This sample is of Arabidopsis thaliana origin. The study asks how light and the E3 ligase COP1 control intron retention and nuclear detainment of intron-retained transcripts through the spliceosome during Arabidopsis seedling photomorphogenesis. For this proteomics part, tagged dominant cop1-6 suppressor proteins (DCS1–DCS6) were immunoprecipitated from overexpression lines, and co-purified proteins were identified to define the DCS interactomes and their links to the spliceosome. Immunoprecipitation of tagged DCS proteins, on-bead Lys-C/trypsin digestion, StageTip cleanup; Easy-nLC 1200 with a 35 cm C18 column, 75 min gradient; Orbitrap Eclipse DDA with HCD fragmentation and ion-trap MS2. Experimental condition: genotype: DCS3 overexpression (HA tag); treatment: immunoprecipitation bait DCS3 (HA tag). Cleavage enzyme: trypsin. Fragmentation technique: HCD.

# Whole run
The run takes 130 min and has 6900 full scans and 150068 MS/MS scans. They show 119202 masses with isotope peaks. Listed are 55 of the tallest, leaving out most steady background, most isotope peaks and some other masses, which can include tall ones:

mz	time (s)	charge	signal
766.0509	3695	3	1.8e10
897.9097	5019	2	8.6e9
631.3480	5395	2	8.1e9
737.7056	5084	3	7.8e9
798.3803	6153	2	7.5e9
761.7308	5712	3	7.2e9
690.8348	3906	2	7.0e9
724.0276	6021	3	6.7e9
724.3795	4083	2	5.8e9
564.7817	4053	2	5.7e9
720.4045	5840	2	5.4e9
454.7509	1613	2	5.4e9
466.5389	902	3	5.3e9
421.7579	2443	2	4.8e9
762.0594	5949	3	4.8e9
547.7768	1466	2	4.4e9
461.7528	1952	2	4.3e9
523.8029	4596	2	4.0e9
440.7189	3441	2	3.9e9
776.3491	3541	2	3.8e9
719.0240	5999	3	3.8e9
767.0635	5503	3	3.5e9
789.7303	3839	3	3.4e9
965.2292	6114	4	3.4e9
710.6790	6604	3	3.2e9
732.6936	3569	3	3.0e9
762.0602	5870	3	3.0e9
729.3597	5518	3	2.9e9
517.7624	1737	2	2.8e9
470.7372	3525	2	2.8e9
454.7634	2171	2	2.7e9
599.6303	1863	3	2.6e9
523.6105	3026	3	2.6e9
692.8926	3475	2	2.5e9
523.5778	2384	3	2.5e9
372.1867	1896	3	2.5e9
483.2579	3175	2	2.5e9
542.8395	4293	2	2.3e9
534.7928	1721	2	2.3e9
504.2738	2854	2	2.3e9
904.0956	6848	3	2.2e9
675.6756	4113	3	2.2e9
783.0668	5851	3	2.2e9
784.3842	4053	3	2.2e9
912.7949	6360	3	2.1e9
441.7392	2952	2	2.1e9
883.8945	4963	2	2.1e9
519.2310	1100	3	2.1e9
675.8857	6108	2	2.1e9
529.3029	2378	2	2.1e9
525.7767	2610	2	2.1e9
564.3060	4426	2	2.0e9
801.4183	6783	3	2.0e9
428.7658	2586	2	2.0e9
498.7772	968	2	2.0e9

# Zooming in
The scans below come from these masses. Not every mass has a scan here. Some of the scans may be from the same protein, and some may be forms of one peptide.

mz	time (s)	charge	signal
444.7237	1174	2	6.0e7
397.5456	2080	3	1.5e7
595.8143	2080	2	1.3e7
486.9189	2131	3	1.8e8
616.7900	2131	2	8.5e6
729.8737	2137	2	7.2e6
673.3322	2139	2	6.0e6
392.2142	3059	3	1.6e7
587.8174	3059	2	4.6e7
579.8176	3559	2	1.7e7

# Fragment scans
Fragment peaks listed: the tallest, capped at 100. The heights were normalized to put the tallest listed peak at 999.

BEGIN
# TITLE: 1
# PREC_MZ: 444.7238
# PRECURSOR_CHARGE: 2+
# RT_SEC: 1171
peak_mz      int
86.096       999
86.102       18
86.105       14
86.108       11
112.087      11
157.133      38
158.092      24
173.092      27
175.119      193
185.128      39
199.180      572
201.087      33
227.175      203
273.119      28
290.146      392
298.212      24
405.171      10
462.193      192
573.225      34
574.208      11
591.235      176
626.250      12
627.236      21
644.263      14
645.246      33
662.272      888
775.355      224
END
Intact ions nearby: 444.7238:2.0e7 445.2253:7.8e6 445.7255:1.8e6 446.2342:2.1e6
Best match: ILAEGDDR
Estimated confidence: secure
From: DExH-box ATP-dependent RNA helicase DExH12 (BRR2A, Q9SYP1)
Labelled peaks:
86.096 → immonium L/I
662.272 → y(6)
199.180 → a(2)
290.146 → y(2)
775.355 → y(7)
227.175 → b(2)
175.119 → y(1)
462.193 → y(4)
591.235 → y(5)
185.128 → int. LA
157.133 → int. LA-CO
573.225 → y(5)-H2O
201.087 → int. AE
645.246 → y(6)-NH3
273.119 → y(2)-NH3
173.092 → int. AE-CO
158.092 → y(1)-NH3
298.212 → b(3)
644.263 → y(6)-H2O
112.087 → immonium R-NH3
574.208 → y(5)-NH3
405.171 → y(3)

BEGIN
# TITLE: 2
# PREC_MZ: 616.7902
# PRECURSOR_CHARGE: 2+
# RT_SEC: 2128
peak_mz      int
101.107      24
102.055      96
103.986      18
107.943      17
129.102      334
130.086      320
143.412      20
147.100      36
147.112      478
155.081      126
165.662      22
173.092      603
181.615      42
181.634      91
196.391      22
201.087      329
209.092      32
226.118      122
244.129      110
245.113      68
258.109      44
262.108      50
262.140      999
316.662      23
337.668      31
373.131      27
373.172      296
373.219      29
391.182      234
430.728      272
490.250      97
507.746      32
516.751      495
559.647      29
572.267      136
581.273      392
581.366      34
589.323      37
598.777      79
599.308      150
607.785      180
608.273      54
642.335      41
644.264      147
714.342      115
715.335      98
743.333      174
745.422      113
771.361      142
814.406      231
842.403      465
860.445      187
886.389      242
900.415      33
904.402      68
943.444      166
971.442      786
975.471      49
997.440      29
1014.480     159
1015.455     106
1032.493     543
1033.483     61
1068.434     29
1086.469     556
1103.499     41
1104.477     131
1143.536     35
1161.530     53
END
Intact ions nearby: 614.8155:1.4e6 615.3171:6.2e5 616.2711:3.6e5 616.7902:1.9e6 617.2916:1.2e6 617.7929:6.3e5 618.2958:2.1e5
Best match: AEGDDRVVEDK
Estimated confidence: secure
From: DExH-box ATP-dependent RNA helicase DExH12 (BRR2A, Q9SYP1)
Labelled peaks:
262.140 → y(2)
971.442 → b(9)
173.092 → a(2)
1086.469 → b(10)
1032.493 → y(9)
516.751 → y(9)²⁺
147.112 → y(1)
842.403 → b(8)
581.273 → y(10)²⁺
129.102 → y(1)-H2O
201.087 → b(2)
130.086 → y(1)-NH3
373.172 → y(3)-H2O
430.728 → y(7)²⁺
391.182 → y(3)
814.406 → a(8)
860.445 → y(7)
607.785 → p-H2O²⁺
743.333 → b(7)
943.444 → a(9)
1014.480 → y(9)-H2O
644.264 → b(6)
572.267 → y(10)-H2O²⁺
745.422 → y(6)
244.129 → y(2)-H2O
715.335 → a(7)
490.250 → y(4)
102.055 → immonium E
245.113 → y(2)-NH3
608.273 → p-NH3²⁺
1161.530 → y(10)
975.471 → y(8)
258.109 → b(3)
589.323 → y(5)
1143.536 → y(10)-H2O
507.746 → y(9)-H2O²⁺
373.131 → b(4)
101.107 → immonium K

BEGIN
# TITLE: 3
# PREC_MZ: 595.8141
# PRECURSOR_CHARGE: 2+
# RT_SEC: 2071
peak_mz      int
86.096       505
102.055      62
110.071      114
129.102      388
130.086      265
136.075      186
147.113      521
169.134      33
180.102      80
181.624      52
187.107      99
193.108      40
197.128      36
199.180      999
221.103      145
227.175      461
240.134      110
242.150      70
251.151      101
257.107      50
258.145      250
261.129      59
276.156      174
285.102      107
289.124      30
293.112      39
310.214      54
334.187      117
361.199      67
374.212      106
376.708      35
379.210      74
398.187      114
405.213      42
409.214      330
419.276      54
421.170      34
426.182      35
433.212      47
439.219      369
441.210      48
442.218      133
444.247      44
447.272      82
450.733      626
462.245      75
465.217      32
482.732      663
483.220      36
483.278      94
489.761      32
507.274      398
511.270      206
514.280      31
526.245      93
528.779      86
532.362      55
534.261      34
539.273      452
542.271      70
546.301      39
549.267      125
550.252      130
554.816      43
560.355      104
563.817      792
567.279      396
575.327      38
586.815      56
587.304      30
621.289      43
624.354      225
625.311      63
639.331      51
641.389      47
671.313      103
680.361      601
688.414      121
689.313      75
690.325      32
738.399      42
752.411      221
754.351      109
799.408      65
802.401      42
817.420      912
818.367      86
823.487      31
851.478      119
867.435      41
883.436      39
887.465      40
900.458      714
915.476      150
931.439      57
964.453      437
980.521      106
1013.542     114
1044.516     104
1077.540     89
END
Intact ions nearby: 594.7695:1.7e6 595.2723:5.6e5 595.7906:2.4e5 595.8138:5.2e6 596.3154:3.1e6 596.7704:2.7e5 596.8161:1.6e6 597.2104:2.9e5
Best match: LLM(ox)HLQYEK
Estimated confidence: secure
From: DExH-box ATP-dependent RNA helicase DExH12 (BRR2A, Q9SYP1)
Labelled peaks:
199.180 → a(2)
817.420 → y(6)
563.817 → p-CH4SO²⁺
900.458 → y(7)-CH4SO
482.732 → y(7)²⁺
450.733 → y(7)-CH4SO²⁺
680.361 → y(5)
147.113 → y(1)
86.096 → immonium L/I
227.175 → b(2)
539.273 → y(8)²⁺
964.453 → y(7)
507.274 → y(8)-CH4SO²⁺
567.279 → y(4)
129.102 → y(1)-H2O
439.219 → y(3)
409.214 → y(6)²⁺
130.086 → y(1)-NH3
258.145 → y(2)-H2O
624.354 → b(5)
752.411 → b(6)
511.270 → b(4)
136.075 → immonium Y
276.156 → y(2)
915.476 → b(7)
550.252 → y(4)-NH3
549.267 → y(4)-H2O
688.414 → b(6)-CH4SO
851.478 → b(7)-CH4SO
1013.542 → y(8)-CH4SO
398.187 → int. LM(ox)H
110.071 → immonium H
285.102 → int. M(ox)H
980.521 → b(8)-CH4SO
374.212 → b(3)
560.355 → b(5)-CH4SO
1044.516 → b(8)
251.151 → int. HL
483.278 → a(4)
526.245 → int. M(ox)HLQ
1077.540 → y(8)
447.272 → b(4)-CH4SO
379.210 → int. HLQ
542.271 → int. HLQY
242.150 → int. LQ
799.408 → y(6)-H2O
102.055 → immonium E
261.129 → int. LM(ox)
586.815 → p-H2O²⁺
310.214 → b(3)-CH4SO
257.107 → int. M(ox)H-CO
405.213 → int. LQY
293.112 → int. YE
376.708 → b(6)²⁺
421.170 → int. QYE
587.304 → p-NH3²⁺

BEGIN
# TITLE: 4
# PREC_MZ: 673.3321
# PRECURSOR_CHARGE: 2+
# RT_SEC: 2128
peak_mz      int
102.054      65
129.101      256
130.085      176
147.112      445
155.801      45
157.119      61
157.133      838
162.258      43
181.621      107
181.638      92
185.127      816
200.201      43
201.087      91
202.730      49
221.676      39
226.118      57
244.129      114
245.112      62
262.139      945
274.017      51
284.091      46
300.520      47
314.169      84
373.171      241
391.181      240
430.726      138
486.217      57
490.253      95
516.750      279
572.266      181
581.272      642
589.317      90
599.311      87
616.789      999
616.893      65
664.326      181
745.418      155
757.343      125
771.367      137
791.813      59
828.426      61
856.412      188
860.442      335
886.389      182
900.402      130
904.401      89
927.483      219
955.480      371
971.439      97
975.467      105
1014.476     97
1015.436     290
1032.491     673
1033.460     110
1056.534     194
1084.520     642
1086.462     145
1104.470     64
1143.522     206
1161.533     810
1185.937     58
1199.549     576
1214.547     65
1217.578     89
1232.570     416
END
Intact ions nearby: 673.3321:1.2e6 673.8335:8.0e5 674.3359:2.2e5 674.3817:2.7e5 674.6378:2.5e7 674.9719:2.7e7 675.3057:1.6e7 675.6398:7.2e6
Against scan 2, the neutral mass is about 113.08 Da heavier. The peaks in common include scan 2's y(6), y(7), y(7)²⁺, y(8), y(9), y(9)²⁺, y(10) and y(10)²⁺. Moved by the same mass: that scan's b(2) to 314.169 (b(3) here), b(4) to 486.217 (b(5) here), b(6) to 757.343 (b(7) here), b(7) to 856.412 (b(8) here), b(8) to 955.480 (b(9) here).
Best match: LAEGDDRVVEDK
Estimated confidence: secure
From: DExH-box ATP-dependent RNA helicase DExH12 (BRR2A, Q9SYP1)
Labelled peaks:
616.789 → y(11)²⁺
262.139 → y(2)
157.133 → a(2)
185.127 → b(2)
1161.533 → y(10)
1032.491 → y(9)
581.272 → y(10)²⁺
1084.520 → b(10)
1199.549 → b(11)
147.112 → y(1)
1232.570 → y(11)
955.480 → b(9)
860.442 → y(7)
516.750 → y(9)²⁺
129.101 → y(1)-H2O
373.171 → y(3)-H2O
391.181 → y(3)
927.483 → a(9)
1143.522 → y(10)-H2O
1056.534 → a(10)
856.412 → b(8)
664.326 → p-H2O²⁺
572.266 → y(10)-H2O²⁺
130.085 → y(1)-NH3
745.418 → y(6)
430.726 → y(7)²⁺
757.343 → b(7)
244.129 → y(2)-H2O
975.467 → y(8)
1014.476 → y(9)-H2O
490.253 → y(4)
201.087 → int. AE
589.317 → y(5)
314.169 → b(3)
102.054 → immonium E
245.112 → y(2)-NH3
486.217 → b(5)

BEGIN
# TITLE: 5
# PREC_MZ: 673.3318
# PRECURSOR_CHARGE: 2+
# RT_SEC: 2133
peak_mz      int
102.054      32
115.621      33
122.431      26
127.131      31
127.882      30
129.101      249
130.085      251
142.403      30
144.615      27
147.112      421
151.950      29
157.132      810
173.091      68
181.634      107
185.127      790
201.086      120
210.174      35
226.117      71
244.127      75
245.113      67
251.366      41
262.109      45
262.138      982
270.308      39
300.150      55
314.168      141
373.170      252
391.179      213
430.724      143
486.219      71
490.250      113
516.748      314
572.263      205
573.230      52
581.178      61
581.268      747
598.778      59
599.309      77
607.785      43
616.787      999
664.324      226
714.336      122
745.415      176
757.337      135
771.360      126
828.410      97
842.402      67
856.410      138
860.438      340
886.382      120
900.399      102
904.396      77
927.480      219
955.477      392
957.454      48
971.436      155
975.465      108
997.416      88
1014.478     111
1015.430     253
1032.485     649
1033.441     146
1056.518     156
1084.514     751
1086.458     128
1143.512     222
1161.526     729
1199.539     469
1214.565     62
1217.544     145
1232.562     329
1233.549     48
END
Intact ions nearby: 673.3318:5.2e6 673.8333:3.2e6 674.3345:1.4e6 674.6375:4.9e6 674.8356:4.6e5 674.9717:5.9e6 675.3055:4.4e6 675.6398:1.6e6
Same precursor as scan 4 and at about the same time. The peaks in common include scan 4's y(7)²⁺, y(8), y(9), y(9)²⁺, y(10), y(10)²⁺, y(11) and y(11)²⁺.
Best match: LAEGDDRVVEDK
Estimated confidence: secure
From: DExH-box ATP-dependent RNA helicase DExH12 (BRR2A, Q9SYP1)
Labelled peaks:
616.787 → y(11)²⁺
262.138 → y(2)
157.132 → a(2)
185.127 → b(2)
1084.514 → b(10)
581.268 → y(10)²⁺
1161.526 → y(10)
1032.485 → y(9)
1199.539 → b(11)
147.112 → y(1)
955.477 → b(9)
860.438 → y(7)
1232.562 → y(11)
516.748 → y(9)²⁺
373.170 → y(3)-H2O
130.085 → y(1)-NH3
129.101 → y(1)-H2O
664.324 → p-H2O²⁺
1143.512 → y(10)-H2O
927.480 → a(9)
391.179 → y(3)
572.263 → y(10)-H2O²⁺
745.415 → y(6)
1056.518 → a(10)
430.724 → y(7)²⁺
314.168 → b(3)
856.410 → b(8)
757.337 → b(7)
201.086 → int. AE
490.250 → y(4)
1014.478 → y(9)-H2O
975.465 → y(8)
828.410 → a(8)
244.127 → y(2)-H2O
486.219 → b(5)
173.091 → int. AE-CO
245.113 → y(2)-NH3
1214.565 → y(11)-H2O
957.454 → y(8)-H2O
607.785 → y(11)-H2O²⁺
102.054 → immonium E

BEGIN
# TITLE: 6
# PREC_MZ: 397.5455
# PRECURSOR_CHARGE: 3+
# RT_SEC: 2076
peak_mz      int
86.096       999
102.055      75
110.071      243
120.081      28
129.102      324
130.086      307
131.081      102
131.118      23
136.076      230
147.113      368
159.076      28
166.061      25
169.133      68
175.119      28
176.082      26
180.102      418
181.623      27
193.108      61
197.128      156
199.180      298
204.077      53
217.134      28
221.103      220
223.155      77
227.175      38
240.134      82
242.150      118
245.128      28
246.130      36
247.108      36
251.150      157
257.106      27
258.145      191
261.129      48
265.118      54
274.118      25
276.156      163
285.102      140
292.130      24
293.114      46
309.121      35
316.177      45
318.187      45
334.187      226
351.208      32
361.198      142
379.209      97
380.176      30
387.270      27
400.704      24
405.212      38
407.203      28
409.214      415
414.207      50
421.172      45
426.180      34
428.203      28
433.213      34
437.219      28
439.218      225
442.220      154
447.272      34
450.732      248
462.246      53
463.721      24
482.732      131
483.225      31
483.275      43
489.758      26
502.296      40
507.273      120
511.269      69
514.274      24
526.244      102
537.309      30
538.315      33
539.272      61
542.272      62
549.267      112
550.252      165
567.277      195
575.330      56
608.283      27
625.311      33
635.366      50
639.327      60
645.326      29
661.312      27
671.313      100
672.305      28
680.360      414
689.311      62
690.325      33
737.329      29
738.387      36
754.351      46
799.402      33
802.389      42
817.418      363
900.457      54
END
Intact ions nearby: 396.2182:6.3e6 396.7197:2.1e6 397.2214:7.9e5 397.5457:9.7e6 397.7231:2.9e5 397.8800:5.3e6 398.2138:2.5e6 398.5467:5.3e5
The same neutral mass as scan 3, in a different charge state and at about the same time. The peaks in common include scan 3's y(2), y(3), y(4), y(5), y(6), y(6)²⁺, y(7)²⁺ and y(8)²⁺.
Best match: LLM(ox)HLQYEK
Estimated confidence: secure
From: DExH-box ATP-dependent RNA helicase DExH12 (BRR2A, Q9SYP1)
Labelled peaks:
86.096 → immonium L/I
409.214 → y(6)²⁺
680.360 → y(5)
147.113 → y(1)
817.418 → y(6)
129.102 → y(1)-H2O
130.086 → y(1)-NH3
199.180 → a(2)
450.732 → y(7)-CH4SO²⁺
110.071 → immonium H
136.076 → immonium Y
439.218 → y(3)
567.277 → y(4)
258.145 → y(2)-H2O
550.252 → y(4)-NH3
276.156 → y(2)
251.150 → int. HL
285.102 → int. M(ox)H
482.732 → y(7)²⁺
507.273 → y(8)-CH4SO²⁺
242.150 → int. LQ
549.267 → y(4)-H2O
526.244 → int. M(ox)HLQ
379.209 → int. HLQ
223.155 → int. HL-CO
102.055 → immonium E
511.269 → b(4)
542.272 → int. HLQY
539.272 → y(8)²⁺
900.457 → y(7)-CH4SO
265.118 → int. YE-CO
261.129 → int. LM(ox)
293.114 → int. YE
421.172 → int. QYE
483.275 → a(4)
227.175 → b(2)
405.212 → int. LQY
447.272 → b(4)-CH4SO
799.402 → y(6)-H2O
257.106 → int. M(ox)H-CO
292.130 → int. QY
400.704 → y(6)-NH3²⁺

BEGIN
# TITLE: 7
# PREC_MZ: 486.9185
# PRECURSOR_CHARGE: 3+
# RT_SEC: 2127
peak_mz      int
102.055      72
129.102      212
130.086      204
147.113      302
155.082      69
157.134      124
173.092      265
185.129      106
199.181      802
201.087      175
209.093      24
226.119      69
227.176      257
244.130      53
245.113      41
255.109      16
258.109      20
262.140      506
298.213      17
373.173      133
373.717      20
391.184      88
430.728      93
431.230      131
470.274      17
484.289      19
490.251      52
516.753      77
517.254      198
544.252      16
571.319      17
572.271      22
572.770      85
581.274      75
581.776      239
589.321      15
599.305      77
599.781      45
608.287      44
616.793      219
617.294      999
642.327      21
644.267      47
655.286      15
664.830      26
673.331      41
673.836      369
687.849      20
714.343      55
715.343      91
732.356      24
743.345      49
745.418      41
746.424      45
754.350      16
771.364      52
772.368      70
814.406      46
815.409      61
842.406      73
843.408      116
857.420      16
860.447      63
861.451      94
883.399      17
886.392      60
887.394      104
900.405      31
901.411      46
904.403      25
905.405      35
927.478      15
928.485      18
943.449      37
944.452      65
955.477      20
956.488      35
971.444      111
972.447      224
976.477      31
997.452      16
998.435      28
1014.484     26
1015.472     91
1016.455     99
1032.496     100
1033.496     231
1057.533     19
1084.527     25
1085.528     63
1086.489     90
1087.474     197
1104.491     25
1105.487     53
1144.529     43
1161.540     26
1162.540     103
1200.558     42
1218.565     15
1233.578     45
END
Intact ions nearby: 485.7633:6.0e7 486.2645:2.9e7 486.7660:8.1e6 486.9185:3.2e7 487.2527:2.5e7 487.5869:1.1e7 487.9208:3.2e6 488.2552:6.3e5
Relative to scan 4, this peptide measures about 113.08 Da heavier. Recurring here: scan 4's y(6), y(7), y(7)²⁺, y(9), y(9)²⁺, y(10), y(10)²⁺ and y(11)²⁺. Shifted by that mass: that scan's b(2) to 298.213 (b(3) here), b(5) to 599.305 (b(6) here).
Best match: ILAEGDDRVVEDK
Estimated confidence: secure
From: DExH-box ATP-dependent RNA helicase DExH12 (BRR2A, Q9SYP1)
Labelled peaks:
199.181 → a(2)
262.140 → y(2)
147.113 → y(1)
227.176 → b(2)
616.793 → y(11)²⁺
129.102 → y(1)-H2O
130.086 → y(1)-NH3
373.173 → y(3)-H2O
1032.496 → y(9)
430.728 → y(7)²⁺
1015.472 → y(9)-NH3
391.184 → y(3)
516.753 → y(9)²⁺
599.305 → b(6)
581.274 → y(10)²⁺
102.055 → immonium E
860.447 → y(7)
244.130 → y(2)-H2O
490.251 → y(4)
245.113 → y(2)-NH3
673.331 → y(12)²⁺
745.418 → y(6)
1014.484 → y(9)-H2O
1161.540 → y(10)
572.271 → y(10)-H2O²⁺
258.109 → int. AEG
484.289 → int. RVVE
298.213 → b(3)
470.274 → int. DRVV
589.321 → y(5)

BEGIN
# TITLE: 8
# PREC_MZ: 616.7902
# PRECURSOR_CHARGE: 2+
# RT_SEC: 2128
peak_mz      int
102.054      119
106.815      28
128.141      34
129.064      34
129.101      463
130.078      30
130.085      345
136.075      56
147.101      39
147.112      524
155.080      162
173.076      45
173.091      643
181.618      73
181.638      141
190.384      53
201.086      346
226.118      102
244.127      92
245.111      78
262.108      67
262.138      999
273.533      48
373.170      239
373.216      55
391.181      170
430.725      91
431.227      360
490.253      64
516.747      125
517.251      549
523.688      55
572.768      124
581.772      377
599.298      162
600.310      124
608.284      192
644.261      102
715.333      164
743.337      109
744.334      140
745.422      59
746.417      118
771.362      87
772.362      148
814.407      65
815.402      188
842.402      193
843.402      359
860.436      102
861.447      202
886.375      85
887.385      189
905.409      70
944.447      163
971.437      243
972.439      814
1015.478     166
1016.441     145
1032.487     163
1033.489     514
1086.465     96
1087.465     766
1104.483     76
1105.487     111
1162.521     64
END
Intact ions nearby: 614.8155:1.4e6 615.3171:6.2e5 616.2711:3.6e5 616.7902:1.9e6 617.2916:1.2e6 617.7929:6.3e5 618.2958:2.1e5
Same precursor as scan 2 and at about the same time. Shared peaks include scan 2's y(2), y(3), y(4), y(6), y(7), y(7)²⁺, y(9) and y(9)²⁺.
Best match: AEGDDRVVEDK
Estimated confidence: secure
From: DExH-box ATP-dependent RNA helicase DExH12 (BRR2A, Q9SYP1)
Labelled peaks:
262.138 → y(2)
173.091 → a(2)
147.112 → y(1)
129.101 → y(1)-H2O
201.086 → b(2)
130.085 → y(1)-NH3
971.437 → b(9)
373.170 → y(3)-H2O
842.402 → b(8)
608.284 → p-NH3²⁺
391.181 → y(3)
1015.478 → y(9)-NH3
715.333 → a(7)
1032.487 → y(9)
516.747 → y(9)²⁺
572.768 → y(10)-NH3²⁺
102.054 → immonium E
743.337 → b(7)
860.436 → y(7)
644.261 → b(6)
1086.465 → b(10)
244.127 → y(2)-H2O
430.725 → y(7)²⁺
245.111 → y(2)-NH3
814.407 → a(8)
490.253 → y(4)
745.422 → y(6)
373.216 → y(6)²⁺

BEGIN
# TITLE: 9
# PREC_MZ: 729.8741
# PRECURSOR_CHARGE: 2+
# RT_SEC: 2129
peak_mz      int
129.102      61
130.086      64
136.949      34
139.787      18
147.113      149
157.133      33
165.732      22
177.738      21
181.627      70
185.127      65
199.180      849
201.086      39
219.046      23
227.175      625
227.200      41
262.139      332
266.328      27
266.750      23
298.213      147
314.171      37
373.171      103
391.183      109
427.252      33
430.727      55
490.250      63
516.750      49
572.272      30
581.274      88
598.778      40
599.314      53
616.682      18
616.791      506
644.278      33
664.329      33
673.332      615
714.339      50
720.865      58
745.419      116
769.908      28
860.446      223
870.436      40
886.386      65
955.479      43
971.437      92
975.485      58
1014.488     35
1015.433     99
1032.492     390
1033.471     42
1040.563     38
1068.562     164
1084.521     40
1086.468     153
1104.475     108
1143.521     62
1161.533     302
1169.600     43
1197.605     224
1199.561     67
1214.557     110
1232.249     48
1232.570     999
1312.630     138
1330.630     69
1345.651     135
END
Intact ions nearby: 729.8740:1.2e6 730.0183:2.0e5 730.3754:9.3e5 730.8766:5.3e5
The same neutral mass as scan 7, in a different charge state and at about the same time. Recurring here: that scan's y(7), y(7)²⁺, y(9), y(9)²⁺, y(10), y(10)²⁺, y(11)²⁺ and y(12)²⁺.
Best match: ILAEGDDRVVEDK
Estimated confidence: secure
From: DExH-box ATP-dependent RNA helicase DExH12 (BRR2A, Q9SYP1)
Labelled peaks:
1232.570 → y(11)
199.180 → a(2)
227.175 → b(2)
673.332 → y(12)²⁺
616.791 → y(11)²⁺
1032.492 → y(9)
262.139 → y(2)
1161.533 → y(10)
1197.605 → b(11)
860.446 → y(7)
1068.562 → b(10)
147.113 → y(1)
298.213 → b(3)
1312.630 → b(12)
1345.651 → y(12)
745.419 → y(6)
1214.557 → y(11)-H2O
391.183 → y(3)
373.171 → y(3)-H2O
581.274 → y(10)²⁺
185.127 → int. LA
130.086 → y(1)-NH3
490.250 → y(4)
1143.521 → y(10)-H2O
129.102 → y(1)-H2O
720.865 → p-H2O²⁺
975.485 → y(8)
430.727 → y(7)²⁺
714.339 → b(7)
516.750 → y(9)²⁺
870.436 → b(8)
201.086 → int. AE
314.171 → int. LAE
1014.488 → y(9)-H2O
157.133 → int. LA-CO
664.329 → y(12)-H2O²⁺
427.252 → b(4)
572.272 → y(10)-H2O²⁺

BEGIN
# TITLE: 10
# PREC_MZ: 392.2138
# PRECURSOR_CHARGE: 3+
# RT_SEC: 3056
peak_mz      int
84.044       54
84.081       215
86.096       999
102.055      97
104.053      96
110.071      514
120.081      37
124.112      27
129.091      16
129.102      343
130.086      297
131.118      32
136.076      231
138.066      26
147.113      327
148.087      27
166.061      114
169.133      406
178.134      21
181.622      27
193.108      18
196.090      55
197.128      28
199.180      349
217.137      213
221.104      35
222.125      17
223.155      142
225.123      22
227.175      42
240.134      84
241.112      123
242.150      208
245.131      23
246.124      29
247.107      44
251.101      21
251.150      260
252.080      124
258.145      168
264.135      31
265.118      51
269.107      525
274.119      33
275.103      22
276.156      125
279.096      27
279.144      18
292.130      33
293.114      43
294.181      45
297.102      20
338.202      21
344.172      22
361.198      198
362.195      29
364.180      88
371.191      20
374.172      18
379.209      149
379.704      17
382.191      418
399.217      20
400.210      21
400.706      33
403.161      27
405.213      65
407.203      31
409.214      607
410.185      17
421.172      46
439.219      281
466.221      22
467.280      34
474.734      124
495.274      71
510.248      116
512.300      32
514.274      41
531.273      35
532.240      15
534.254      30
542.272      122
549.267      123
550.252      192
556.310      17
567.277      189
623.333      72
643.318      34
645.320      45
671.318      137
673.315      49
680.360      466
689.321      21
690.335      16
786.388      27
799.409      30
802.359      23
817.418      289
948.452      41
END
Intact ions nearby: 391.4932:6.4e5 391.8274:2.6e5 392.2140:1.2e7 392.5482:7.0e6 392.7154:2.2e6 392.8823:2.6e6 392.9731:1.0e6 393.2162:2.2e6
Against scan 3, the neutral mass is about 15.99 Da lighter. Recurring here: that scan's b(2), y(1), y(2), y(3), y(4), y(5), y(6) and y(6)²⁺. Shifted by that mass, divided by the ion's charge: that scan's b(4) to 495.274, y(7) to 948.452, y(7)²⁺ to 474.734, y(8)²⁺ to 531.273.
Best match: LLMHLQYEK
Estimated confidence: secure
From: DExH-box ATP-dependent RNA helicase DExH12 (BRR2A, Q9SYP1)
Labelled peaks:
86.096 → immonium L/I
409.214 → y(6)²⁺
269.107 → int. MH
110.071 → immonium H
680.360 → y(5)
382.191 → int. LMH
199.180 → a(2)
129.102 → y(1)-H2O
147.113 → y(1)
130.086 → y(1)-NH3
817.418 → y(6)
439.219 → y(3)
251.150 → int. HL
136.076 → immonium Y
84.081 → immonium K-NH3
217.137 → int. LM-CO
242.150 → int. LQ
550.252 → y(4)-NH3
567.277 → y(4)
258.145 → y(2)-H2O
379.209 → int. HLQ
223.155 → int. HL-CO
276.156 → y(2)
474.734 → y(7)²⁺
549.267 → y(4)-H2O
241.112 → int. MH-CO
542.272 → int. HLQY
510.248 → int. MHLQ
102.055 → immonium E
104.053 → immonium M
495.274 → b(4)
405.213 → int. LQY
84.044 → immonium E-H2O
265.118 → int. YE-CO
421.172 → int. QYE
293.114 → int. YE
227.175 → b(2)
948.452 → y(7)
531.273 → y(8)²⁺
467.280 → a(4)
292.130 → int. QY
264.135 → int. QY-CO
534.254 → int. LQYE
799.409 → y(6)-H2O
403.161 → int. QYE-H2O
245.131 → int. LM
275.103 → int. YE-H2O
466.221 → y(7)-NH3²⁺
400.210 → y(6)-H2O²⁺

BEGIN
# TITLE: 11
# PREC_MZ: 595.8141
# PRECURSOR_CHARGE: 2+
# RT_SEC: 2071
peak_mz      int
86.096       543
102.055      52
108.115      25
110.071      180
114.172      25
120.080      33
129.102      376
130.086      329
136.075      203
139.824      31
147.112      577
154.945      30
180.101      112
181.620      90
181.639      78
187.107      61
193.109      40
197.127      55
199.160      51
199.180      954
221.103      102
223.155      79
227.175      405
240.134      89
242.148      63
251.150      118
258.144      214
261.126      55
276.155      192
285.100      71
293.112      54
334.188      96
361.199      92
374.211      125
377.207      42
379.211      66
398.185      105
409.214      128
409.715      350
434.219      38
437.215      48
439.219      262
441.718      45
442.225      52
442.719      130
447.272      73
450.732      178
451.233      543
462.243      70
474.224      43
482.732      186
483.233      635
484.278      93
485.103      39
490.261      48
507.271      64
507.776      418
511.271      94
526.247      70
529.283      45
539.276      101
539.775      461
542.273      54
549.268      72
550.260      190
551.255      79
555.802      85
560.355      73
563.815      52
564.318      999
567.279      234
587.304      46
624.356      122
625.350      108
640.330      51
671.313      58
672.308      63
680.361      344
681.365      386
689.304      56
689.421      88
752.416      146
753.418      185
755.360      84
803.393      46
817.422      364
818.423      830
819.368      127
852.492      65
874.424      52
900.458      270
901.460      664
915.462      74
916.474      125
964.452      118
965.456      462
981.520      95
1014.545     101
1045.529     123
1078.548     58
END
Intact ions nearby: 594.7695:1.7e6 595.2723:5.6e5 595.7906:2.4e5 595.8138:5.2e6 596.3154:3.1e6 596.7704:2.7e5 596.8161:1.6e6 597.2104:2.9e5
Same precursor as scan 3 and at about the same time. The peaks in common include scan 3's y(3), y(4), y(5), y(6), y(6)²⁺, y(7), y(7)²⁺ and y(8)²⁺.
Best match: LLM(ox)HLQYEK
Estimated confidence: secure
From: DExH-box ATP-dependent RNA helicase DExH12 (BRR2A, Q9SYP1)
Labelled peaks:
199.180 → a(2)
147.112 → y(1)
86.096 → immonium L/I
227.175 → b(2)
129.102 → y(1)-H2O
817.422 → y(6)
680.361 → y(5)
130.086 → y(1)-NH3
900.458 → y(7)-CH4SO
439.219 → y(3)
567.279 → y(4)
258.144 → y(2)-H2O
136.075 → immonium Y
276.155 → y(2)
482.732 → y(7)²⁺
110.071 → immonium H
450.732 → y(7)-CH4SO²⁺
752.416 → b(6)
409.214 → y(6)²⁺
374.211 → b(3)
624.356 → b(5)
964.452 → y(7)
398.185 → int. LM(ox)H
539.276 → y(8)²⁺
511.271 → b(4)
560.355 → b(5)-CH4SO
447.272 → b(4)-CH4SO
549.268 → y(4)-H2O
526.247 → int. M(ox)HLQ
379.211 → int. HLQ
507.271 → y(8)-CH4SO²⁺
542.273 → int. HLQY
563.815 → p-CH4SO²⁺
102.055 → immonium E
587.304 → p-NH3²⁺
474.224 → y(7)-NH3²⁺

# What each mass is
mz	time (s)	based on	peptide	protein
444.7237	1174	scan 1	ILAEGDDR	BRR2A
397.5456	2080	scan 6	LLM(ox)HLQYEK	BRR2A
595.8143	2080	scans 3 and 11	LLM(ox)HLQYEK	BRR2A
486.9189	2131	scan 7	ILAEGDDRVVEDK	BRR2A
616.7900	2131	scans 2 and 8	AEGDDRVVEDK	BRR2A
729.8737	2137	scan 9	ILAEGDDRVVEDK	BRR2A
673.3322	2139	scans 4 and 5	LAEGDDRVVEDK	BRR2A
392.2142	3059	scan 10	LLMHLQYEK	BRR2A
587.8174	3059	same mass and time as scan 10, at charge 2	LLMHLQYEK	BRR2A
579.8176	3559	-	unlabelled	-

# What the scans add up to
- Scans 1, 2, 3, 4, 5, 6, 7, 8, 9, 10 and 11: 5 peptides of DExH-box ATP-dependent RNA helicase DExH12 (BRR2A, Q9SYP1). These scans cover residues 306-327 of its 2171 residues.